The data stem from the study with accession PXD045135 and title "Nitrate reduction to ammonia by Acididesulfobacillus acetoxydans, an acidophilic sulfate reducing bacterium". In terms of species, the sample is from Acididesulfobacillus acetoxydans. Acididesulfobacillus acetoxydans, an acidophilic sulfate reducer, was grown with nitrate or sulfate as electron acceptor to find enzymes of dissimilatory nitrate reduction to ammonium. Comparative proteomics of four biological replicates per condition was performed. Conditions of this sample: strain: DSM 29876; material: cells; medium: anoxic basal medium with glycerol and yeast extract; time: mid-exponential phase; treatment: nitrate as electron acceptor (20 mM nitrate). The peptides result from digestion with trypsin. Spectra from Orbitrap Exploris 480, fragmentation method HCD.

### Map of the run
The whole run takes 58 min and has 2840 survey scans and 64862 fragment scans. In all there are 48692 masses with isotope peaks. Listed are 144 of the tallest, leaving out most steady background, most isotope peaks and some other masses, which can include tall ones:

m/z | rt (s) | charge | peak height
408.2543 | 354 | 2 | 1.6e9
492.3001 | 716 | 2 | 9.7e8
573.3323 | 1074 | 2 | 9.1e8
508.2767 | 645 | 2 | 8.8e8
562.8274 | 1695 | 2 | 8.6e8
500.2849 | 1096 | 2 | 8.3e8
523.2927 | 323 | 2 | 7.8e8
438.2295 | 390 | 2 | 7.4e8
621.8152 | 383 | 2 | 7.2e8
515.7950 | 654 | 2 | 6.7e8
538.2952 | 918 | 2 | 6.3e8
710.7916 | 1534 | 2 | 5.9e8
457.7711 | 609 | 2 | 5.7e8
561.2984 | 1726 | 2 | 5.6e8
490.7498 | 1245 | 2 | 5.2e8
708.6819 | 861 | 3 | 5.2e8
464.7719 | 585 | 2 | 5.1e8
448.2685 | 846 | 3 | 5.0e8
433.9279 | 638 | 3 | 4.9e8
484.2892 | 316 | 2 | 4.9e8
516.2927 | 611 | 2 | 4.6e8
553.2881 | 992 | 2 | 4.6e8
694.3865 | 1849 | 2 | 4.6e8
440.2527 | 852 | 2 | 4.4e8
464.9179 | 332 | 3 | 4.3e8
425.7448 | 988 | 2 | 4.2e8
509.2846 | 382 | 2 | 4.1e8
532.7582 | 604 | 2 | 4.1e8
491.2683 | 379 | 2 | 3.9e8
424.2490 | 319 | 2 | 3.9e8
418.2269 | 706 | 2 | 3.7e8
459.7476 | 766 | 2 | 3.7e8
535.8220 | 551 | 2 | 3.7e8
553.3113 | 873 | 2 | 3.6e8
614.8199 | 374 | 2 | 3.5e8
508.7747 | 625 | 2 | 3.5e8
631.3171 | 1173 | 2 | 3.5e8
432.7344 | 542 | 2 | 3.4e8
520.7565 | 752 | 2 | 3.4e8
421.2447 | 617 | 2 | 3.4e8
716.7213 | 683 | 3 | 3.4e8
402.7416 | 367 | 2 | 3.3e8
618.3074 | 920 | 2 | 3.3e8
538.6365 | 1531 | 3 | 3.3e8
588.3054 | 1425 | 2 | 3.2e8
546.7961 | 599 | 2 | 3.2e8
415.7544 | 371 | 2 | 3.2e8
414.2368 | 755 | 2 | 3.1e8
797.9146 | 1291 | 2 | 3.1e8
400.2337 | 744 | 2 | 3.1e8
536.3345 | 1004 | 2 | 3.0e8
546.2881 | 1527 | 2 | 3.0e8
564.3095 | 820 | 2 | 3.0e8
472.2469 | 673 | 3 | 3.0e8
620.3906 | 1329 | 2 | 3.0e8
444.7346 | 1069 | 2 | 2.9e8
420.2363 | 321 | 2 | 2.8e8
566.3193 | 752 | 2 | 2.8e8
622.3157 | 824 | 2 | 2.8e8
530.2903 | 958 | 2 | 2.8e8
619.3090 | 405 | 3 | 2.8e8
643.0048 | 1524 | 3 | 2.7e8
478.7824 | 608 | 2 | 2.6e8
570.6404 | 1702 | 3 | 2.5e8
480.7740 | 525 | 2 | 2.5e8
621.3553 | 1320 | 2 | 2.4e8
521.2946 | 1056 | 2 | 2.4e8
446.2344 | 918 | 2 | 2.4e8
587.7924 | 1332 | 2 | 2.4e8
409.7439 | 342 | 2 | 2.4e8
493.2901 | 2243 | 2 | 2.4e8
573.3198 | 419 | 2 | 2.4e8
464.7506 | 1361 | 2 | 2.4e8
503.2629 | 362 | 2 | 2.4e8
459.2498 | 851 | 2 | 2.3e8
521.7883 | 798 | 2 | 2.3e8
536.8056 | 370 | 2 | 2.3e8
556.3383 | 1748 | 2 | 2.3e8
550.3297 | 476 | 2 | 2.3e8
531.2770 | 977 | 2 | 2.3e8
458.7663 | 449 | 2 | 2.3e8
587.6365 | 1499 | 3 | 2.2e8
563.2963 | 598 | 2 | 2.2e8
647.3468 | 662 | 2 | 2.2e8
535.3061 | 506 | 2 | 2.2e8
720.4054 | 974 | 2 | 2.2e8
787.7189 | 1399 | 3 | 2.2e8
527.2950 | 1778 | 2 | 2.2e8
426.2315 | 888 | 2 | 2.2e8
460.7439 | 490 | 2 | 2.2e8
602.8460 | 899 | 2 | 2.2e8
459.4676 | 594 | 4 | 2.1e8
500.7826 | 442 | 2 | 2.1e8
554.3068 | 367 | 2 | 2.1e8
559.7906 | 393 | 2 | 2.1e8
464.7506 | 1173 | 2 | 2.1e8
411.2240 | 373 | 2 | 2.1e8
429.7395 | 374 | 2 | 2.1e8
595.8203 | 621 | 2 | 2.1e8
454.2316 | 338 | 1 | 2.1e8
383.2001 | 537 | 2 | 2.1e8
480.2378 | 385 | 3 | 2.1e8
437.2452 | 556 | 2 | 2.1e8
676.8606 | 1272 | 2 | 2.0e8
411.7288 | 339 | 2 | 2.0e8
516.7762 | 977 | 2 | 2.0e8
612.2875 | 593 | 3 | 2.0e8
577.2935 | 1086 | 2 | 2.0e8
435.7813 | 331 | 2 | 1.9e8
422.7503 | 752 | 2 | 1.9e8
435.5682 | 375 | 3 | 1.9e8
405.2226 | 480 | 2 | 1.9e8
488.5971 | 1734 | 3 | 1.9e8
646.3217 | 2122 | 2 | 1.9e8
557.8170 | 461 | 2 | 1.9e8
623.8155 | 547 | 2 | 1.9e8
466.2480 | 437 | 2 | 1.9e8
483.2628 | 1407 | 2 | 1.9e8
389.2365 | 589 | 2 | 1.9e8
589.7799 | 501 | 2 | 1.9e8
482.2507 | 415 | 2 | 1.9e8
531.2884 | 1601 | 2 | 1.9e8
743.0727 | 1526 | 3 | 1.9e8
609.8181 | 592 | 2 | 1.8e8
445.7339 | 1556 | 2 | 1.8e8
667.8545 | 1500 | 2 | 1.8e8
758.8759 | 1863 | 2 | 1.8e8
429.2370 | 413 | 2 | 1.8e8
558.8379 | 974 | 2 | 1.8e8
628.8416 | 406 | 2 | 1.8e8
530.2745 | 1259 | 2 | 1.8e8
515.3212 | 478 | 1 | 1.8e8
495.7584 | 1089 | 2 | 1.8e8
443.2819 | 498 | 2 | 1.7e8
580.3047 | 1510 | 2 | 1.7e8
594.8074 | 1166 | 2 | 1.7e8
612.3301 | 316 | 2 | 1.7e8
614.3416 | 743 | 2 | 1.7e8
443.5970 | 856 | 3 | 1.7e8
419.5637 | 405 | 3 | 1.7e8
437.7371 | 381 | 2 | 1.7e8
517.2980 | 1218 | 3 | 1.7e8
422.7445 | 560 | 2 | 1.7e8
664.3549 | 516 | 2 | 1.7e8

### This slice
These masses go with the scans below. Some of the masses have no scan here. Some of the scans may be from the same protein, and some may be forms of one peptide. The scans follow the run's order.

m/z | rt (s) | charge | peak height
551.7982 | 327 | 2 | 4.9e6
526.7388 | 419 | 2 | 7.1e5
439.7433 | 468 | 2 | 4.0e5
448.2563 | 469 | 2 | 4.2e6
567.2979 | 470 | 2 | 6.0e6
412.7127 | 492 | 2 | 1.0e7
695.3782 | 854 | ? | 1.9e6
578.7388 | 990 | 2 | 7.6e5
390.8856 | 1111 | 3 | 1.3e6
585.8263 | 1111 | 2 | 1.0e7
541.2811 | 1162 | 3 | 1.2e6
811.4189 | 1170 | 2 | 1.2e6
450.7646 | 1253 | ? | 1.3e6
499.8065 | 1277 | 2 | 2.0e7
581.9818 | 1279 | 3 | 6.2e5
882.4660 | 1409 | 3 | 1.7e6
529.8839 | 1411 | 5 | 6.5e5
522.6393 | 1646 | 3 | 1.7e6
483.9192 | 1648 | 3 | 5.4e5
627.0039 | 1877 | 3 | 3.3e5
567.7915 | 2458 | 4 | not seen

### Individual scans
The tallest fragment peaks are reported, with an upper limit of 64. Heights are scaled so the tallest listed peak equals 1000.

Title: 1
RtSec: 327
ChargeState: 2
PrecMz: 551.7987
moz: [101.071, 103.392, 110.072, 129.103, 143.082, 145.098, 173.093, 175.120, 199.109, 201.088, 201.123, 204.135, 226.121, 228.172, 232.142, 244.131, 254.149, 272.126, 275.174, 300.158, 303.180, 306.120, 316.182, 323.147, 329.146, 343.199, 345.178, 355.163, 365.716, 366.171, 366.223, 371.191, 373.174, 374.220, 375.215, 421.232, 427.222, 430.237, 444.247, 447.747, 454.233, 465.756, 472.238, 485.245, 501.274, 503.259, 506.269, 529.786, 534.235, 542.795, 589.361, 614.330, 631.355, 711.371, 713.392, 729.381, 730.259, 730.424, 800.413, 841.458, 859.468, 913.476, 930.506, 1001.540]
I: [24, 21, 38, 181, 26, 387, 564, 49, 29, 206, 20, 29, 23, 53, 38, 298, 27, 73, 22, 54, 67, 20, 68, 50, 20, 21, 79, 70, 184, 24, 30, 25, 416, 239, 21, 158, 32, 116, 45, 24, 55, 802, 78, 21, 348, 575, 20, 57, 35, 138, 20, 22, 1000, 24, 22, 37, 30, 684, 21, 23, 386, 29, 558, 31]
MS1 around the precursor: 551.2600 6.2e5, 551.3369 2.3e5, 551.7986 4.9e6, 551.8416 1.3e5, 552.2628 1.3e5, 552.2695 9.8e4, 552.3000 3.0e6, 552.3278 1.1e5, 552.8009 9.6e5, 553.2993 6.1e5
Matched peaks:
143.082 int AA
145.098 a2
173.093 b2
175.120 y1
201.088 int AE
226.121 b3-H2O
228.172 int VK
232.142 y2
244.131 b3
272.126 int AAE
300.158 int AEV
303.180 y3
316.182 y6++
329.146 int EAAG
345.178 a4
355.163 b4-H2O
365.716 y7++
373.174 b4
374.220 y4
421.232 y8-H2O++
427.222 b9-H2O++
430.237 y8++
444.247 a5
454.233 b5-H2O
465.756 y9++
472.238 b5
485.245 y5-H2O
501.274 y10++
503.259 y5
542.795 precursor-H2O++
614.330 y6-NH3
631.355 y6
711.371 b7-H2O
713.392 y7-NH3
729.381 b7
730.424 y7
800.413 b8
841.458 y8-H2O
859.468 y8
913.476 y9-NH3
930.506 y9
1001.540 y10
Putative IDs: {"TAAEVKEAAGR": "99%"}
Protein: DivIVA family (DEACI_0171, A0A8S0X6X7)

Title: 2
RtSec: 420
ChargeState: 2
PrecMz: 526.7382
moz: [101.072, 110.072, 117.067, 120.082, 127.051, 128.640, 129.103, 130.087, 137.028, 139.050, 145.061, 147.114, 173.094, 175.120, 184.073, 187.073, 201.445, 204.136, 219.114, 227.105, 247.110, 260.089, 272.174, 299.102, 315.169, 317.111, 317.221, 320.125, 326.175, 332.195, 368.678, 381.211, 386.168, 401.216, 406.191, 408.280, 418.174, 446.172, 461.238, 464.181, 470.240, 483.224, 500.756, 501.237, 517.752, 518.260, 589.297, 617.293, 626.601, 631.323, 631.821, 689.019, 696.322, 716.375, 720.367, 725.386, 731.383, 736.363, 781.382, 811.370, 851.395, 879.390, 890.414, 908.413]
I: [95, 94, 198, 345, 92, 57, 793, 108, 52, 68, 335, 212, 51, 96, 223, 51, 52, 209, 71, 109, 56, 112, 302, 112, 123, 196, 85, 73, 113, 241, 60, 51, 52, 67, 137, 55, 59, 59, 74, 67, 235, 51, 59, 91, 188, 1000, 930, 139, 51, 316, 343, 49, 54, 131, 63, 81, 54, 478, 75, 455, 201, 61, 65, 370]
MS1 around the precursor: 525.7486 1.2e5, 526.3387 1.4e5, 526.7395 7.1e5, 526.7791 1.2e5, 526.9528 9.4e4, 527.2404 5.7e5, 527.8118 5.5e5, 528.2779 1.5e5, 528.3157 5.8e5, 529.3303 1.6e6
Matched peaks:
101.072 immonium Q
117.067 a2
120.082 immonium F
127.051 b2-H2O
129.103 y1-H2O
130.087 y1-NH3
145.061 b2
147.114 y1
184.073 b3-H2O
187.073 int GE
204.136 y2
219.114 int FA
260.089 int SGD
299.102 b4-H2O
315.169 y3-NH3
317.111 b4
320.125 int GDF
332.195 y3
386.168 int AGEQ
446.172 b5-H2O
461.238 y4
464.181 b5
501.237 y5-NH3
518.260 y5
589.297 y6
736.363 y7
851.395 y8
890.414 y9-H2O
908.413 y9
Putative IDs: {"GSGDFAGEQGK": "99%"}
Protein: Fe-S oxidoreductase (DEACI_1333, A0A8S0X4B5)

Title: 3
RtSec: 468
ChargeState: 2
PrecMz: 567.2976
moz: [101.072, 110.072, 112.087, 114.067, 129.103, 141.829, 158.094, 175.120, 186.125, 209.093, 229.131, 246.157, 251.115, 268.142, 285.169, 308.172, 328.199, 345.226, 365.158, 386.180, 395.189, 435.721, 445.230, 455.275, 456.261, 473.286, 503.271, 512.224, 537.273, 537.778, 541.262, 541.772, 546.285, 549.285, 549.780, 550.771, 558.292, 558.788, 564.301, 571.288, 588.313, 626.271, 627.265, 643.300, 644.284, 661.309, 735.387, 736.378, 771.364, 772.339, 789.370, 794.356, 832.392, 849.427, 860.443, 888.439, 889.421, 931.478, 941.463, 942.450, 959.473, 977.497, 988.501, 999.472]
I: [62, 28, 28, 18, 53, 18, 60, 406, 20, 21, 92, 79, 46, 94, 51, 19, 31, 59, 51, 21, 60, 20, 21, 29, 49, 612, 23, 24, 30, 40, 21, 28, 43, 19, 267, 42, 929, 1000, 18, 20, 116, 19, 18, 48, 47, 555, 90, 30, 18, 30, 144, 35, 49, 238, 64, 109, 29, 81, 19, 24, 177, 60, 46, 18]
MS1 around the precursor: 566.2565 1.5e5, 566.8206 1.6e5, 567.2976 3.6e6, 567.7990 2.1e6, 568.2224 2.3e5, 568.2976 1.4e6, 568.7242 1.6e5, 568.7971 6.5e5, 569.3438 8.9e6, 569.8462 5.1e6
Matched peaks:
101.072 a1
112.087 immonium R-NH3
158.094 y1-NH3
175.120 y1
229.131 y2-NH3
246.157 y2
268.142 b2-NH3
285.169 b2
328.199 y3-NH3
345.226 y3
386.180 b6-H2O++
395.189 b6++
435.721 b7-H2O++
455.275 y4-H2O
456.261 y4-NH3
473.286 y4
503.271 y8++
546.285 b4
558.292 precursor-H2O++
558.788 precursor-NH3++
571.288 y5-NH3
588.313 y5
643.300 b5-H2O
644.284 b5-NH3
661.309 b5
735.387 y6
771.364 b6-H2O
772.339 b6-NH3
789.370 b6
832.392 y7-NH3
849.427 y7
860.443 a7
888.439 b7
931.478 a8
941.463 b8-H2O
942.450 b8-NH3
959.473 b8
988.501 y8-NH3
Putative IDs: {"QRNFDQVAR": "99%"}
Protein: Ribonuclease TTHA0252 (DEACI_2522, A0A8S0WGF7)

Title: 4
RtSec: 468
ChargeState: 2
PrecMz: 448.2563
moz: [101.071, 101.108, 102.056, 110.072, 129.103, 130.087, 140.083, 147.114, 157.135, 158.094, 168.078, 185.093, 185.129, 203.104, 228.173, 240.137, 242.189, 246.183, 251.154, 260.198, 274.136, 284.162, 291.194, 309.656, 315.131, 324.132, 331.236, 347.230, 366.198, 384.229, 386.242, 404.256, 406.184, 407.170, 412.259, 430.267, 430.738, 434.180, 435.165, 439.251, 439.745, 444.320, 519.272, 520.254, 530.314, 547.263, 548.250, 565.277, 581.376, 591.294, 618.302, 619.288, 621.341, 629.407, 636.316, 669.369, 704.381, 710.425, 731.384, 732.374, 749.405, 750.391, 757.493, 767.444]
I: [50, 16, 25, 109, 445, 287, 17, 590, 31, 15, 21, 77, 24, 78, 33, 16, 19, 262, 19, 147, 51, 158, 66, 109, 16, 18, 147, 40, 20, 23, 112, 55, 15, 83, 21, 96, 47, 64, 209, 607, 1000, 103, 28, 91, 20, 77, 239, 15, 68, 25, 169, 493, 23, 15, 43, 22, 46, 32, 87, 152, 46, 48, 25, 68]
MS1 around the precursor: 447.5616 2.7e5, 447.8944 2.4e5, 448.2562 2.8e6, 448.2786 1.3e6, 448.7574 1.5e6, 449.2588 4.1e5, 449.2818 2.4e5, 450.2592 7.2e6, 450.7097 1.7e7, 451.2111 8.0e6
Matched peaks:
101.071 a1
101.108 immonium K
102.056 immonium E
110.072 immonium H
129.103 y1-H2O
130.087 y1-NH3
147.114 y1
157.135 int LA-CO
158.094 a2
168.078 b2-H2O
185.129 int LA
242.189 y2-H2O
251.154 int HL
260.198 y2
274.136 b5-H2O++
291.194 y5++
309.656 b6-H2O++
315.131 b3
324.132 int GEH
331.236 y3
366.198 b7-H2O++
384.229 y7++
434.180 b4-H2O
435.165 b4-NH3
439.251 precursor-H2O++
439.745 precursor-NH3++
444.320 y4
547.263 b5-H2O
548.250 b5-NH3
565.277 b5
581.376 y5
618.302 b6-H2O
619.288 b6-NH3
636.316 b6
710.425 y6
731.384 b7-H2O
732.374 b7-NH3
749.405 b7
767.444 y7
Putative IDs: {"QGEHLALK": "99%"}
Protein: CBS domain protein (DEACI_1908, A0A8S0WND8)

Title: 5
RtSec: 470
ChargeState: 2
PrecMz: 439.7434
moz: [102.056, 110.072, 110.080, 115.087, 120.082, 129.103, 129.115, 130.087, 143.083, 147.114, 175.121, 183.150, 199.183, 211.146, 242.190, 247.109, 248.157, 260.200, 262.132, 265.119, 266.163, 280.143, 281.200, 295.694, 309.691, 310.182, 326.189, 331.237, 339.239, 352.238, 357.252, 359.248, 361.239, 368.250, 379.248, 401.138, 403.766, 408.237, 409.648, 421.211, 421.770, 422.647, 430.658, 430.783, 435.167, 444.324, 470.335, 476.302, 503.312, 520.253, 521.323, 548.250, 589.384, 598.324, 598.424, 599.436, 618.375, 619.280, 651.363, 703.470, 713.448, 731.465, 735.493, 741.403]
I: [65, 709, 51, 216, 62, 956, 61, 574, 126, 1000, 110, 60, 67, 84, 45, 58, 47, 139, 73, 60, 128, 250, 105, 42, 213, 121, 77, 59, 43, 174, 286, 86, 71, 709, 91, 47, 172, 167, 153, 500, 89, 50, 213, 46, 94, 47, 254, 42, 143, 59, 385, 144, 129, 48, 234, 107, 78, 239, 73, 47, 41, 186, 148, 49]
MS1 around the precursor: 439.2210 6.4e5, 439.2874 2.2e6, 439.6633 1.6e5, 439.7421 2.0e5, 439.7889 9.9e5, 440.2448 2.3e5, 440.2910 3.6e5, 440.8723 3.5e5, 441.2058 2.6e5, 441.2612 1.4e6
Against scan 4, this peptide measures about 17.03 Da lighter. Shared peaks include scan 4's y1, y2, y3 and y4. Shifted by that mass: scan 4's b5 to 548.250, b6 to 619.280.
Matched peaks:
102.056 immonium E
110.072 immonium H
129.103 y1-H2O
130.087 y1-NH3
147.114 y1
242.190 y2-H2O
260.200 y2
331.237 y3
435.167 b4
444.324 y4
548.250 b5
619.280 b6
Putative IDs: {"[Gln->pyro-Glu]-QGEHLALK": "85%", "DFREAIK": "10%"}
More than one peptide fits the precursor and some of the fragments.
Protein: CBS domain protein (DEACI_1908, A0A8S0WND8)

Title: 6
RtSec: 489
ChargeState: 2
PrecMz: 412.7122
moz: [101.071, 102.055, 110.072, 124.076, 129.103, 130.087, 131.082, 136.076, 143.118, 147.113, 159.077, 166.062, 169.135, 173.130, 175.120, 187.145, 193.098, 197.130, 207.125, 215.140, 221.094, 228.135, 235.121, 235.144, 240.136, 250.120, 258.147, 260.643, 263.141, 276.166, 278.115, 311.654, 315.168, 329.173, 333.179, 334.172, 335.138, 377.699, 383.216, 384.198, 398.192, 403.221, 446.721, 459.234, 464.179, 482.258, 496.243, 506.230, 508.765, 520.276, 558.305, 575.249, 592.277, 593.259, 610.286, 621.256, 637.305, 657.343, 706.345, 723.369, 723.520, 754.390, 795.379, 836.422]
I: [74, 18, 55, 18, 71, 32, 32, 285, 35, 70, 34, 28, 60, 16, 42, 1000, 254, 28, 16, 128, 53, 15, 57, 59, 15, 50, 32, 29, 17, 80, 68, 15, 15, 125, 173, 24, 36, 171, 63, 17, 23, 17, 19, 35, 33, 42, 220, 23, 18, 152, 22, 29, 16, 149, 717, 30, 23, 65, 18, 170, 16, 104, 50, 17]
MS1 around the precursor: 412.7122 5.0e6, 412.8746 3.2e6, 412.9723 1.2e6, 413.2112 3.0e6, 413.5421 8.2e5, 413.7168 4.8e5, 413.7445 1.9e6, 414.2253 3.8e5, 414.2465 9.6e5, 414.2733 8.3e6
Matched peaks:
102.055 immonium E
129.103 y1-H2O
130.087 y1-NH3
136.076 immonium Y
147.113 y1
187.145 a2
193.098 int YG-CO
197.130 b2-H2O
215.140 b2
221.094 int YG
228.135 int LN
250.120 int NY-CO
258.147 y2-H2O
278.115 int NY
315.168 y3-H2O
333.179 y3
335.138 int NYG
464.179 int NYGE
496.243 y4
592.277 y5-H2O
593.259 y5-NH3
610.286 y5
706.345 y6-NH3
723.369 y6
Putative IDs: {"TLNYGEK": "99%"}
Protein: Ribonuclease TTHA0252 (DEACI_2522, A0A8S0WGF7)

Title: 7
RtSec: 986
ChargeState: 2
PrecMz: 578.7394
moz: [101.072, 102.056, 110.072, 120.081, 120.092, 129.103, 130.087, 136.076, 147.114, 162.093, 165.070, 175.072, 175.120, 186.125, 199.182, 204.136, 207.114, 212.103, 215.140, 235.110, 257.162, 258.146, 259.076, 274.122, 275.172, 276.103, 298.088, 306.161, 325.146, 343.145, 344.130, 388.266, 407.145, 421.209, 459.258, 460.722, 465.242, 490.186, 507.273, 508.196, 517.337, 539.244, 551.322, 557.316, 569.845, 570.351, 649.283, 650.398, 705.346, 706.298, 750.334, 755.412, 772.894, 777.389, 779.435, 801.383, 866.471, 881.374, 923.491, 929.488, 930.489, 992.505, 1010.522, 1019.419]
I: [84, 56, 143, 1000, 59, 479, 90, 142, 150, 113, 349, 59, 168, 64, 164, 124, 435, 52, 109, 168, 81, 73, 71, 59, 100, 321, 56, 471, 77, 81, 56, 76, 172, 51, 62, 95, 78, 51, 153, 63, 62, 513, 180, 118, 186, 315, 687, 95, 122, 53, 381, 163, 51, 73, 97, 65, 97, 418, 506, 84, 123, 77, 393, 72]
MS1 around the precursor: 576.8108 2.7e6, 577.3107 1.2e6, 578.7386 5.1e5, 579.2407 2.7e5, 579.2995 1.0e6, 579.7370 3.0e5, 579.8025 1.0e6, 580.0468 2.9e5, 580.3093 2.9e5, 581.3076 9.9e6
Matched peaks:
101.072 immonium Q
175.120 y1
212.103 b2-CH4SO
259.076 b2-NH3
276.103 b2
306.161 y2
325.146 y5++
343.145 b3-CH4SO
344.130 int PMD
407.145 b3
490.186 b4-H2O
508.196 b4
649.283 y5
750.334 y6
881.374 y7
Putative IDs: {"M[Oxidation]QMTPMDMR": "99%"}
Protein: DivIVA family (DEACI_0171, A0A8S0X6X7)
Looks chimeric with: FSGSEVYIQK (2+, m/z 579.30): y1 147.114, b2 235.110, y2 275.172, y4 551.322, y6 779.435, y7 866.471, y8 923.491, y9 1010.522

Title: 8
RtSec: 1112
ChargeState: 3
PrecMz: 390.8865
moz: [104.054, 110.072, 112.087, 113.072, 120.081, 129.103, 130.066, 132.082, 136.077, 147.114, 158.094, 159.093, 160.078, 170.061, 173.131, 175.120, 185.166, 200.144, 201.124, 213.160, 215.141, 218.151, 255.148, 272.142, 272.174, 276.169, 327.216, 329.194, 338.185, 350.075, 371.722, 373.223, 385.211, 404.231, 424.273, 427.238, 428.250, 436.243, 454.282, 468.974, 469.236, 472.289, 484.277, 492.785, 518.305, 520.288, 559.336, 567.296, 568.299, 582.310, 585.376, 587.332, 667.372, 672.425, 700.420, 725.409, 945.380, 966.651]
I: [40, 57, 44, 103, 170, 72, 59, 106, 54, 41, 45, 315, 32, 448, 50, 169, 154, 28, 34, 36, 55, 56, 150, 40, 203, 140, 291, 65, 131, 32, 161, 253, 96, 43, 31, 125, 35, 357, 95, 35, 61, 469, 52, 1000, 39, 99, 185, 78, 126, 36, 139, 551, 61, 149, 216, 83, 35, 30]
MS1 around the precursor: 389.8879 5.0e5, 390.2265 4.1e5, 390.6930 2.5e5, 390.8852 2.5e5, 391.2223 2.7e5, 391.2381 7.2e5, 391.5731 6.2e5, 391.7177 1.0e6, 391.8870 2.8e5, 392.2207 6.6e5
Matched peaks:
112.087 immonium R-NH3
158.094 y1-NH3
159.093 immonium W
175.120 y1
255.148 y2-NH3
272.174 y2
371.722 y6++
385.211 precursor-NH3+++
427.238 y7-H2O++
436.243 y7++
484.277 y8-NH3++
492.785 y8++
725.409 y6-NH3
Putative IDs: {"WLESLRNPR": "99%"}
Protein: Ribonuclease TTHA0252 (DEACI_2522, A0A8S0WGF7)
Looks chimeric with: RLGPYLVTPR (3+, m/z 391.24): b3 327.216, y3 373.223, y4 472.289, y5 585.376, b5 587.332, b6 700.420

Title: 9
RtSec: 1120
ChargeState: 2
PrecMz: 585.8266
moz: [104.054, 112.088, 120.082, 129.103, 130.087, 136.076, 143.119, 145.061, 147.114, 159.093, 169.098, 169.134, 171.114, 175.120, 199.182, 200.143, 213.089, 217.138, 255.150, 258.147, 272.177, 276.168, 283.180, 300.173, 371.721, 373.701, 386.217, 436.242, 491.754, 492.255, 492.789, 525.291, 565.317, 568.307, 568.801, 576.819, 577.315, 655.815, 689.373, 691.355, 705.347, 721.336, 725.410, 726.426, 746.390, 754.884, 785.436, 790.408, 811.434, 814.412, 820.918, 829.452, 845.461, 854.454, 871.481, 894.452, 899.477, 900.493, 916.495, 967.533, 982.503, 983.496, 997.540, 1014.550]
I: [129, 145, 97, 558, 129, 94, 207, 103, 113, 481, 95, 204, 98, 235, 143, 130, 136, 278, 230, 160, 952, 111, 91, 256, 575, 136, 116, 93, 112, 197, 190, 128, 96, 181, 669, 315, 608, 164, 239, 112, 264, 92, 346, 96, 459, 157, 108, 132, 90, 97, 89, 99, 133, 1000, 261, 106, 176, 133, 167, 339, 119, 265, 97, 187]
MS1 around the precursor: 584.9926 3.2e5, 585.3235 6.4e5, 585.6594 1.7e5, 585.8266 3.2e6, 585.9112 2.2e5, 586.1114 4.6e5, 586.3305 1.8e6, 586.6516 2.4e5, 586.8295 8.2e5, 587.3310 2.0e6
The same neutral mass as scan 8, at another charge and at about the same time. Recurring here: that scan's y1, y2, y6++, y7++ and y8++.
Matched peaks:
112.088 immonium R-NH3
159.093 immonium W
175.120 y1
255.150 y2-NH3
272.177 y2
300.173 b2
371.721 y6++
386.217 y3
436.242 y7++
492.789 y8++
525.291 y4-NH3
576.819 precursor-H2O++
577.315 precursor-NH3++
725.410 y6-NH3
785.436 b6
854.454 y7-NH3
871.481 y7
899.477 b7
967.533 y8-NH3
Putative IDs: {"WLESLRNPR": "99%"}
Protein: Ribonuclease TTHA0252 (DEACI_2522, A0A8S0WGF7)
Looks chimeric with: SGIIMPDTAKEKPQEGEVVAVGPGKMEK (5+, m/z 585.91): b2 145.061, y1 147.114, b3 258.147, y6 689.373, y7 746.390, y8 845.461, y9 916.495

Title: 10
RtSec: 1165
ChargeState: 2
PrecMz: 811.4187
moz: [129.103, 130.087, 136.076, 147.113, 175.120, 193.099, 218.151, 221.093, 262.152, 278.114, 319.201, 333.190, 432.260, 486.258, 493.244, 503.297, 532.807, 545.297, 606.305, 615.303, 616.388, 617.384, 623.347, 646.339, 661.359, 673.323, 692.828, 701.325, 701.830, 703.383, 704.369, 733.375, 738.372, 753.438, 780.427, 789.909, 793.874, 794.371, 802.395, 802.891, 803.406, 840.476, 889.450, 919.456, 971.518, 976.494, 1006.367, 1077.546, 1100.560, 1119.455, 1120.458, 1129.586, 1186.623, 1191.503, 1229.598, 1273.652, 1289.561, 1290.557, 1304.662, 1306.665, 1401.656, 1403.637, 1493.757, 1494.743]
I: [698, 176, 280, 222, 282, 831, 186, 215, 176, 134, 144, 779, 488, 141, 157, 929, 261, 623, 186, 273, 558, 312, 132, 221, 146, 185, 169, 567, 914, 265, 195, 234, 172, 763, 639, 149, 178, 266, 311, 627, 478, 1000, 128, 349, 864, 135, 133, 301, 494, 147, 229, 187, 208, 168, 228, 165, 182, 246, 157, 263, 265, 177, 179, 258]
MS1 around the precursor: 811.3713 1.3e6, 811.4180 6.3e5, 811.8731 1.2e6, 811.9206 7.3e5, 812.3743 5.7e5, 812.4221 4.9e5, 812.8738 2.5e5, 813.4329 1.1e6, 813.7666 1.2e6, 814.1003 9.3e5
Matched peaks:
129.103 y1-H2O
130.087 y1-NH3
136.076 immonium Y
147.113 y1
218.151 y2
319.201 y3
493.244 b5
545.297 y5
646.339 y6
703.383 b7
733.375 y7
738.372 b14++
889.450 b8
919.456 y8
976.494 b9
1077.546 b10
1129.586 y10
1186.623 y11
1273.652 y12
1493.757 y14
Putative IDs: {"KGYSGPIWSTPETAK": "99%"}
Protein: Ribonuclease TTHA0252 (DEACI_2522, A0A8S0WGF7)
Looks chimeric with: GYGDEEMSHLAVASR (2+, m/z 811.37): y1 175.120, b2 221.093, y2 262.152, b3 278.114, y3 333.190, y4 432.260, y5 503.297, y7 753.438, y8 840.476, y9 971.518, b9 1006.367, y10 1100.560, b10 1119.455, y11 1229.598, b12 1289.561, y13 1401.656

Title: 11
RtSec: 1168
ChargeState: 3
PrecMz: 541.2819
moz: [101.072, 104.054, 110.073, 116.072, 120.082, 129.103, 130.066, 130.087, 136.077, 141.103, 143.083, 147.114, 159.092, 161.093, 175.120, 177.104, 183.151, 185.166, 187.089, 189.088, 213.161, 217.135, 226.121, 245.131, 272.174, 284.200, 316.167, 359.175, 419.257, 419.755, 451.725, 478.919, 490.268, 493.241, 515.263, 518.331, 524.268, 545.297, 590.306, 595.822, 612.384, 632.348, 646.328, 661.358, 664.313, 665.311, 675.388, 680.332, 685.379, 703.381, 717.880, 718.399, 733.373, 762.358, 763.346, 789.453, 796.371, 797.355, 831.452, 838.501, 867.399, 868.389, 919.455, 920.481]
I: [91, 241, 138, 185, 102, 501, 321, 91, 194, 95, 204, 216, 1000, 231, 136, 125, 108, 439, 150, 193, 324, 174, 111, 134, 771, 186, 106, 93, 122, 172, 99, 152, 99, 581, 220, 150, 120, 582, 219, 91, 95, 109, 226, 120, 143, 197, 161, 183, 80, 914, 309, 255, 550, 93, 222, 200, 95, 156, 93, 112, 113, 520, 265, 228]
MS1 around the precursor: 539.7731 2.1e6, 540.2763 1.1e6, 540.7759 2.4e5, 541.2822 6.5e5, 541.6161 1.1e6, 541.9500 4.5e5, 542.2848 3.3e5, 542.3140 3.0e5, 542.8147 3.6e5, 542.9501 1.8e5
Same neutral mass as scan 10, at another charge and at about the same time. Recurring here: scan 10's b5, b7, y1, y5, y7 and y8.
Matched peaks:
129.103 y1-H2O
130.087 y1-NH3
136.077 immonium Y
147.114 y1
159.092 immonium W
451.725 y8-NH3++
493.241 b5
545.297 y5
675.388 a7
685.379 b7-H2O
703.381 b7
733.373 y7
919.455 y8
Putative IDs: {"KGYSGPIWSTPETAK": "90%"}
Protein: Ribonuclease TTHA0252 (DEACI_2522, A0A8S0WGF7)

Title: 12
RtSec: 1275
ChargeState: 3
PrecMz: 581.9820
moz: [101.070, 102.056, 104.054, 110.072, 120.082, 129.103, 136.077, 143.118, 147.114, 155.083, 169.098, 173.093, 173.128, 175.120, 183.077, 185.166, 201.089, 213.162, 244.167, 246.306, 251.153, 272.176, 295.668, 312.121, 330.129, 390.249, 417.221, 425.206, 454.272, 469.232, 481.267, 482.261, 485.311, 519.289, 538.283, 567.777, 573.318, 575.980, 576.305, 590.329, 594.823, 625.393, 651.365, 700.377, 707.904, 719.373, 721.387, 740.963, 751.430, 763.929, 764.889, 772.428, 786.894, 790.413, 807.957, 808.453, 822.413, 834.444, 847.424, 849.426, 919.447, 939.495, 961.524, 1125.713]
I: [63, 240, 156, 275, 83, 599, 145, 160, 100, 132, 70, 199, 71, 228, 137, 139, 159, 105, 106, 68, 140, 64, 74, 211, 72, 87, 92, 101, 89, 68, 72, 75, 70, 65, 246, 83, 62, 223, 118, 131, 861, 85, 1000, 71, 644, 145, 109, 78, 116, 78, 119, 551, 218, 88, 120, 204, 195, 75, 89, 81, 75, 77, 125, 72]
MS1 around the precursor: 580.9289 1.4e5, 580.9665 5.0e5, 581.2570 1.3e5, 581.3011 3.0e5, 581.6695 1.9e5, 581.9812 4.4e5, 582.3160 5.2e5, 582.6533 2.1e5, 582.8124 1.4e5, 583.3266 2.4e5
Matched peaks:
102.056 a1
173.093 a2
175.120 y1
183.077 b2-H2O
201.089 b2
295.668 y5++
312.121 b3-H2O
330.129 b3
390.249 y3
425.206 b4-H2O
519.289 y4
538.283 y9++
575.980 precursor-H2O+++
576.305 precursor-NH3+++
590.329 y5
594.823 y10++
651.365 y11++
707.904 y12++
719.373 y6
763.929 y13-NH3++
772.428 y13++
790.413 y7
807.957 y14++
808.453 b7-NH3
919.447 y8
Putative IDs: {"EAELIIREAEAESKR": "99%"}
Protein: DivIVA family (DEACI_0171, A0A8S0X6X7)

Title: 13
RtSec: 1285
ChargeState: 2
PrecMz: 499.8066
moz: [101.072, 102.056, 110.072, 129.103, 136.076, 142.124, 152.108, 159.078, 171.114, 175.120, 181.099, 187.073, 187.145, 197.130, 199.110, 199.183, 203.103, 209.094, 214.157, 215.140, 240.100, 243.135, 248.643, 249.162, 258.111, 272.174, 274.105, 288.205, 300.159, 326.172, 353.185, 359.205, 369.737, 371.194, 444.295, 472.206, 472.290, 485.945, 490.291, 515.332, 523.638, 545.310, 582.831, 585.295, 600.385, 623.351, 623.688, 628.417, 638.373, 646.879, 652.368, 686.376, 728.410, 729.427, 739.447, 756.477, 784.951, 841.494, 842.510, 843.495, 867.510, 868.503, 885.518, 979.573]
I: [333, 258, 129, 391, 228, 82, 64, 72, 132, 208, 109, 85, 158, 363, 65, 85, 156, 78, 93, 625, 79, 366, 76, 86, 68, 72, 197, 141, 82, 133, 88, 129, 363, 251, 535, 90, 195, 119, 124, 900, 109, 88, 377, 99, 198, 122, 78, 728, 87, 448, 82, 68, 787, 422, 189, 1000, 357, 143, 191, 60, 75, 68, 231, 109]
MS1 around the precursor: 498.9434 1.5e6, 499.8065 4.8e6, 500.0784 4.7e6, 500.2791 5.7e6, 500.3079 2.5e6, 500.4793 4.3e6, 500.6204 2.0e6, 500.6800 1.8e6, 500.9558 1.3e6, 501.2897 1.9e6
Matched peaks:
101.072 immonium Q
102.056 immonium E
175.120 y1
215.140 a2
243.135 b2
288.205 y2
353.185 b3-H2O
371.194 b3
444.295 y4
515.332 y5
628.417 y6
739.447 y7-NH3
756.477 y7
867.510 y8-H2O
885.518 y8
Putative IDs: {"LEQLAGVIR": "99%"}
Protein: Ribonuclease TTHA0252 (DEACI_2522, A0A8S0WGF7)
Looks chimeric with: LTEPTSGEIIYKGQHLEKLSPR (5+, m/z 500.08): y2 272.174, y3 359.205, y4 472.290, y5 600.385, y6 729.427, y7 842.510, y8 979.573

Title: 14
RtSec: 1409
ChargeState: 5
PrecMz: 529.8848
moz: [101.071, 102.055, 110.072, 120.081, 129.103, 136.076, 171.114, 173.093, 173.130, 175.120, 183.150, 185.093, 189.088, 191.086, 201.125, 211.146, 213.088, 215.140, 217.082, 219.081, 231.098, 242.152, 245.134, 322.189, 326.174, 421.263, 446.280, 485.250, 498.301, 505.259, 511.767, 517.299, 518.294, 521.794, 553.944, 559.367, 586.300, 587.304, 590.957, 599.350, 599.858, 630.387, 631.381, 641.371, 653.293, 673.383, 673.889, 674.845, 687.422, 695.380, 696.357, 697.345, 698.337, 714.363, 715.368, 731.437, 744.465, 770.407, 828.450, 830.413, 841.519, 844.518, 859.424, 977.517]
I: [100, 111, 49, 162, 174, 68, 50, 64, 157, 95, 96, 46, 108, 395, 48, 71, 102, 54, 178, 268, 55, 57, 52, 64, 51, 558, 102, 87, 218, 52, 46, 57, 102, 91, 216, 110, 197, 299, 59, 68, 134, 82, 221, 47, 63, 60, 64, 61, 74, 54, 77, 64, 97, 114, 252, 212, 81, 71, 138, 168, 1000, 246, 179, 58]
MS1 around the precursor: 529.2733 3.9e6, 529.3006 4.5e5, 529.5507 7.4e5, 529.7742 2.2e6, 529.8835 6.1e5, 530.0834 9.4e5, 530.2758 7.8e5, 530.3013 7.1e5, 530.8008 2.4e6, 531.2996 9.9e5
Matched peaks:
101.071 immonium Q
102.055 immonium E
110.072 immonium H
120.081 immonium F
136.076 immonium Y
175.120 y1
446.280 b4
553.944 y14+++
559.367 b5
653.293 y5
674.845 y11++
687.422 b6
696.357 y18+++
715.368 y12-H2O++
830.413 y14++
977.517 y8
Putative IDs: {"KFVALQVAEPDVHYAPVKEDAYR": "90%"}
Protein: CBS domain protein (DEACI_1908, A0A8S0WND8)
Looks chimeric with: M[Oxidation]APILTELR (2+, m/z 530.30): b2 219.081, y4 518.294, y5 631.381, y6 744.465, y7 841.519

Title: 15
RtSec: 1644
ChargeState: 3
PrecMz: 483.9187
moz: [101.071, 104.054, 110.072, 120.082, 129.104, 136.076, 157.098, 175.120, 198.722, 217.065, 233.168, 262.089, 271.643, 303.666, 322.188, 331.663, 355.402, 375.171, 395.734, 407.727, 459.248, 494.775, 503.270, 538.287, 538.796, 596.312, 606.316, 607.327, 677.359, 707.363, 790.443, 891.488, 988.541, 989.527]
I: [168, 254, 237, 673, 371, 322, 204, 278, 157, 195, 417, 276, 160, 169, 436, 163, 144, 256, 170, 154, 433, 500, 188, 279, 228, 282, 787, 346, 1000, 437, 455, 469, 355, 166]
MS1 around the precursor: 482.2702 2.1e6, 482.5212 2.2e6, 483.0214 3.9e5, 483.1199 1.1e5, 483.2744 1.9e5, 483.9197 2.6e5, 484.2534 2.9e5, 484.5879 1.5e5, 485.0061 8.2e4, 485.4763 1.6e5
Matched peaks:
104.054 immonium M
110.072 immonium H
120.082 immonium F
175.120 y1
262.089 b2
303.666 y4++
322.188 y2
375.171 b3
459.248 y3
494.775 y8++
538.287 y9++
606.316 y4
677.359 y5
790.443 y6
891.488 y7
988.541 y8
Putative IDs: {"M[Oxidation]NLSPTLAFHFR": "99%"}
Protein: Ribonuclease TTHA0252 (DEACI_2522, A0A8S0WGF7)

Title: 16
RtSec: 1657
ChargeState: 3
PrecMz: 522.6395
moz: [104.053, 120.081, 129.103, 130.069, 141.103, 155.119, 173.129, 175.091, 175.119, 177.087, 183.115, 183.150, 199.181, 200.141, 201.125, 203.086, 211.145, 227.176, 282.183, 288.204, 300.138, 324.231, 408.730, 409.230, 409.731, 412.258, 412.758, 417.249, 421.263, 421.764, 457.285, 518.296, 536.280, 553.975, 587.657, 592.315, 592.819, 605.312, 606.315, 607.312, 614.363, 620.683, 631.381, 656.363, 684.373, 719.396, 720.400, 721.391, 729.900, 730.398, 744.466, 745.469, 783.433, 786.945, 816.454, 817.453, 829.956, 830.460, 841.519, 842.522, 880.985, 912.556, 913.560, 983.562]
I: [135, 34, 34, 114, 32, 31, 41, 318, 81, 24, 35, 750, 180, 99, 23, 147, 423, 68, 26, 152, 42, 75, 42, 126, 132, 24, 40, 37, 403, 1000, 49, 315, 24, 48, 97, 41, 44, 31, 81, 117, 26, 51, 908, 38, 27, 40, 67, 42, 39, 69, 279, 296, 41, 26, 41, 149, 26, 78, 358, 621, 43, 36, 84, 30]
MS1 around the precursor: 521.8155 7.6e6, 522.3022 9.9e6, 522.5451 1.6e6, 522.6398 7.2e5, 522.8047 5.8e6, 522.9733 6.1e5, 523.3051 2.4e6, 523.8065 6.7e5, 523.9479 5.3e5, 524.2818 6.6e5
Matched peaks:
129.103 y1-H2O
130.069 y2-NH3++
199.181 a2
227.176 b2
605.312 y12-NH3++
684.373 y6
783.433 y7
983.562 b10
Putative IDs: {"LLLDGASLVTIHGEK": "90%"}
Protein: Ribonuclease TTHA0252 (DEACI_2522, A0A8S0WGF7)
Looks chimeric with: MAPILTELR (2+, m/z 522.30): y1 175.119, b2 203.086, y2 288.204, b3 300.138, y3 417.249, y4 518.296, y5 631.381, y6 744.466, y7 841.519, y8 912.556

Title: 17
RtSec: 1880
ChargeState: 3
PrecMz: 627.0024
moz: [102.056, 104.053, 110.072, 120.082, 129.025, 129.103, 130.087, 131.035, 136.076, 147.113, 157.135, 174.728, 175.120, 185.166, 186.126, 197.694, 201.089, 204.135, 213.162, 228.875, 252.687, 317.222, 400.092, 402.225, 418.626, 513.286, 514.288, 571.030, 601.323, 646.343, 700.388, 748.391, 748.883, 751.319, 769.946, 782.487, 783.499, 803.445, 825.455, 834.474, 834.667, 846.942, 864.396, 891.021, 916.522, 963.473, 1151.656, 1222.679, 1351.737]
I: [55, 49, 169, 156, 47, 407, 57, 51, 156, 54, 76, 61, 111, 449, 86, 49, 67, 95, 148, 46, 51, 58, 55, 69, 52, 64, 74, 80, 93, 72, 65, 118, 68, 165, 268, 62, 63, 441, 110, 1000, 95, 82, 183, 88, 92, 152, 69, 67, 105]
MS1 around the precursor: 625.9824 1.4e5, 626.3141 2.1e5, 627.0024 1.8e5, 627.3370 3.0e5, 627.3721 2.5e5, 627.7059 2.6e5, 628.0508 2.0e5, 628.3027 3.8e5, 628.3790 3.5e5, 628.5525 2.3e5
Matched peaks:
102.056 immonium E
110.072 immonium H
120.082 immonium F
175.120 y1
402.225 y7++
751.319 b8
803.445 y7
864.396 b9
916.522 y8
963.473 b10
Putative IDs: {"DAHQAGGNLVIPAFAIER": "90%"}
Protein: Ribonuclease TTHA0252 (DEACI_2522, A0A8S0WGF7)

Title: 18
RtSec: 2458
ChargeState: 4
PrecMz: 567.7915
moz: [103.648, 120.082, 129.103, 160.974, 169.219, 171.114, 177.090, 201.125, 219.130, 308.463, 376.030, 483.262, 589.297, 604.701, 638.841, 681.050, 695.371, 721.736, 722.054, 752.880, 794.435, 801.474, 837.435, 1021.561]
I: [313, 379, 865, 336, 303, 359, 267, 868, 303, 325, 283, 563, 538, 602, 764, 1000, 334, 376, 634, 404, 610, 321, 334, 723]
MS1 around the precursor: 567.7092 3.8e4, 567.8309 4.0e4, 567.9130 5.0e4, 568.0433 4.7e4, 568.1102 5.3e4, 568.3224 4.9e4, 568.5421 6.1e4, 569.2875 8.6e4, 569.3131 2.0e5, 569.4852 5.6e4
Matched peaks:
589.297 y9++
638.841 y10++
695.371 y11++
752.880 y12++
Putative IDs: {"MHPVDLADIVENLSHHERR": "60%"}
Protein: CBS domain protein (DEACI_1908, A0A8S0WND8), if the peptide is right

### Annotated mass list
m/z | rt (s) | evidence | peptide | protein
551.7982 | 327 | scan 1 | TAAEVKEAAGR | DivIVA family (A0A8S0X6X7)
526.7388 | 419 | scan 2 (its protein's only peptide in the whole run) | GSGDFAGEQGK | Fe-S oxidoreductase (A0A8S0X4B5) (rests on one peptide)
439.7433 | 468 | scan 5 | [Gln->pyro-Glu]-QGEHLALK | CBS domain protein (A0A8S0WND8)
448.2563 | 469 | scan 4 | QGEHLALK | CBS domain protein (A0A8S0WND8)
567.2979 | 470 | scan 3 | QRNFDQVAR | Ribonuclease TTHA0252 (A0A8S0WGF7)
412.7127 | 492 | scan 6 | TLNYGEK | Ribonuclease TTHA0252 (A0A8S0WGF7)
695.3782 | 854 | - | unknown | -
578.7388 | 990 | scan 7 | M[Oxidation]QMTPMDMR | DivIVA family (A0A8S0X6X7)
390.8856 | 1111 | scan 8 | WLESLRNPR | Ribonuclease TTHA0252 (A0A8S0WGF7)
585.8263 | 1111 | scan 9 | WLESLRNPR | Ribonuclease TTHA0252 (A0A8S0WGF7)
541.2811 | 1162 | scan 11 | KGYSGPIWSTPETAK | Ribonuclease TTHA0252 (A0A8S0WGF7)
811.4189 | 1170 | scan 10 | KGYSGPIWSTPETAK | Ribonuclease TTHA0252 (A0A8S0WGF7)
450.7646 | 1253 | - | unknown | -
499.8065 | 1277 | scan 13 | LEQLAGVIR | Ribonuclease TTHA0252 (A0A8S0WGF7)
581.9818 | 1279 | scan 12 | EAELIIREAEAESKR | DivIVA family (A0A8S0X6X7)
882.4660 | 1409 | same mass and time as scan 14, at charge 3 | KFVALQVAEPDVHYAPVKEDAYR | CBS domain protein (A0A8S0WND8)
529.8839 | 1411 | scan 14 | KFVALQVAEPDVHYAPVKEDAYR | CBS domain protein (A0A8S0WND8)
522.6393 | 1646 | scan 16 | LLLDGASLVTIHGEK | Ribonuclease TTHA0252 (A0A8S0WGF7)
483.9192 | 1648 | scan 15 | M[Oxidation]NLSPTLAFHFR | Ribonuclease TTHA0252 (A0A8S0WGF7)
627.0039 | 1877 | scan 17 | DAHQAGGNLVIPAFAIER | Ribonuclease TTHA0252 (A0A8S0WGF7)
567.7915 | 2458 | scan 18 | MHPVDLADIVENLSHHERR (uncertain) | CBS domain protein (A0A8S0WND8), if the peptide is right

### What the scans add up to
- Scans 1, 7 and 12: 3 peptides of DivIVA family (DEACI_0171, A0A8S0X6X7). These scans cover residues 1-9 and 77-102 of its 153 residues.
- Scans 3, 6, 8, 9, 10, 11, 13, 15, 16 and 17: 8 peptides of Ribonuclease TTHA0252 (DEACI_2522, A0A8S0WGF7). These scans cover residues 76-90, 140-158, 226-252, 376-390, 542-550 and 558-566 of its 568 residues.
- Scans 4, 5 and 14: 2 peptides of CBS domain protein (DEACI_1908, A0A8S0WND8). These scans cover residues 67-89 and 167-174 of its 412 residues. Scan 18 may belong here too.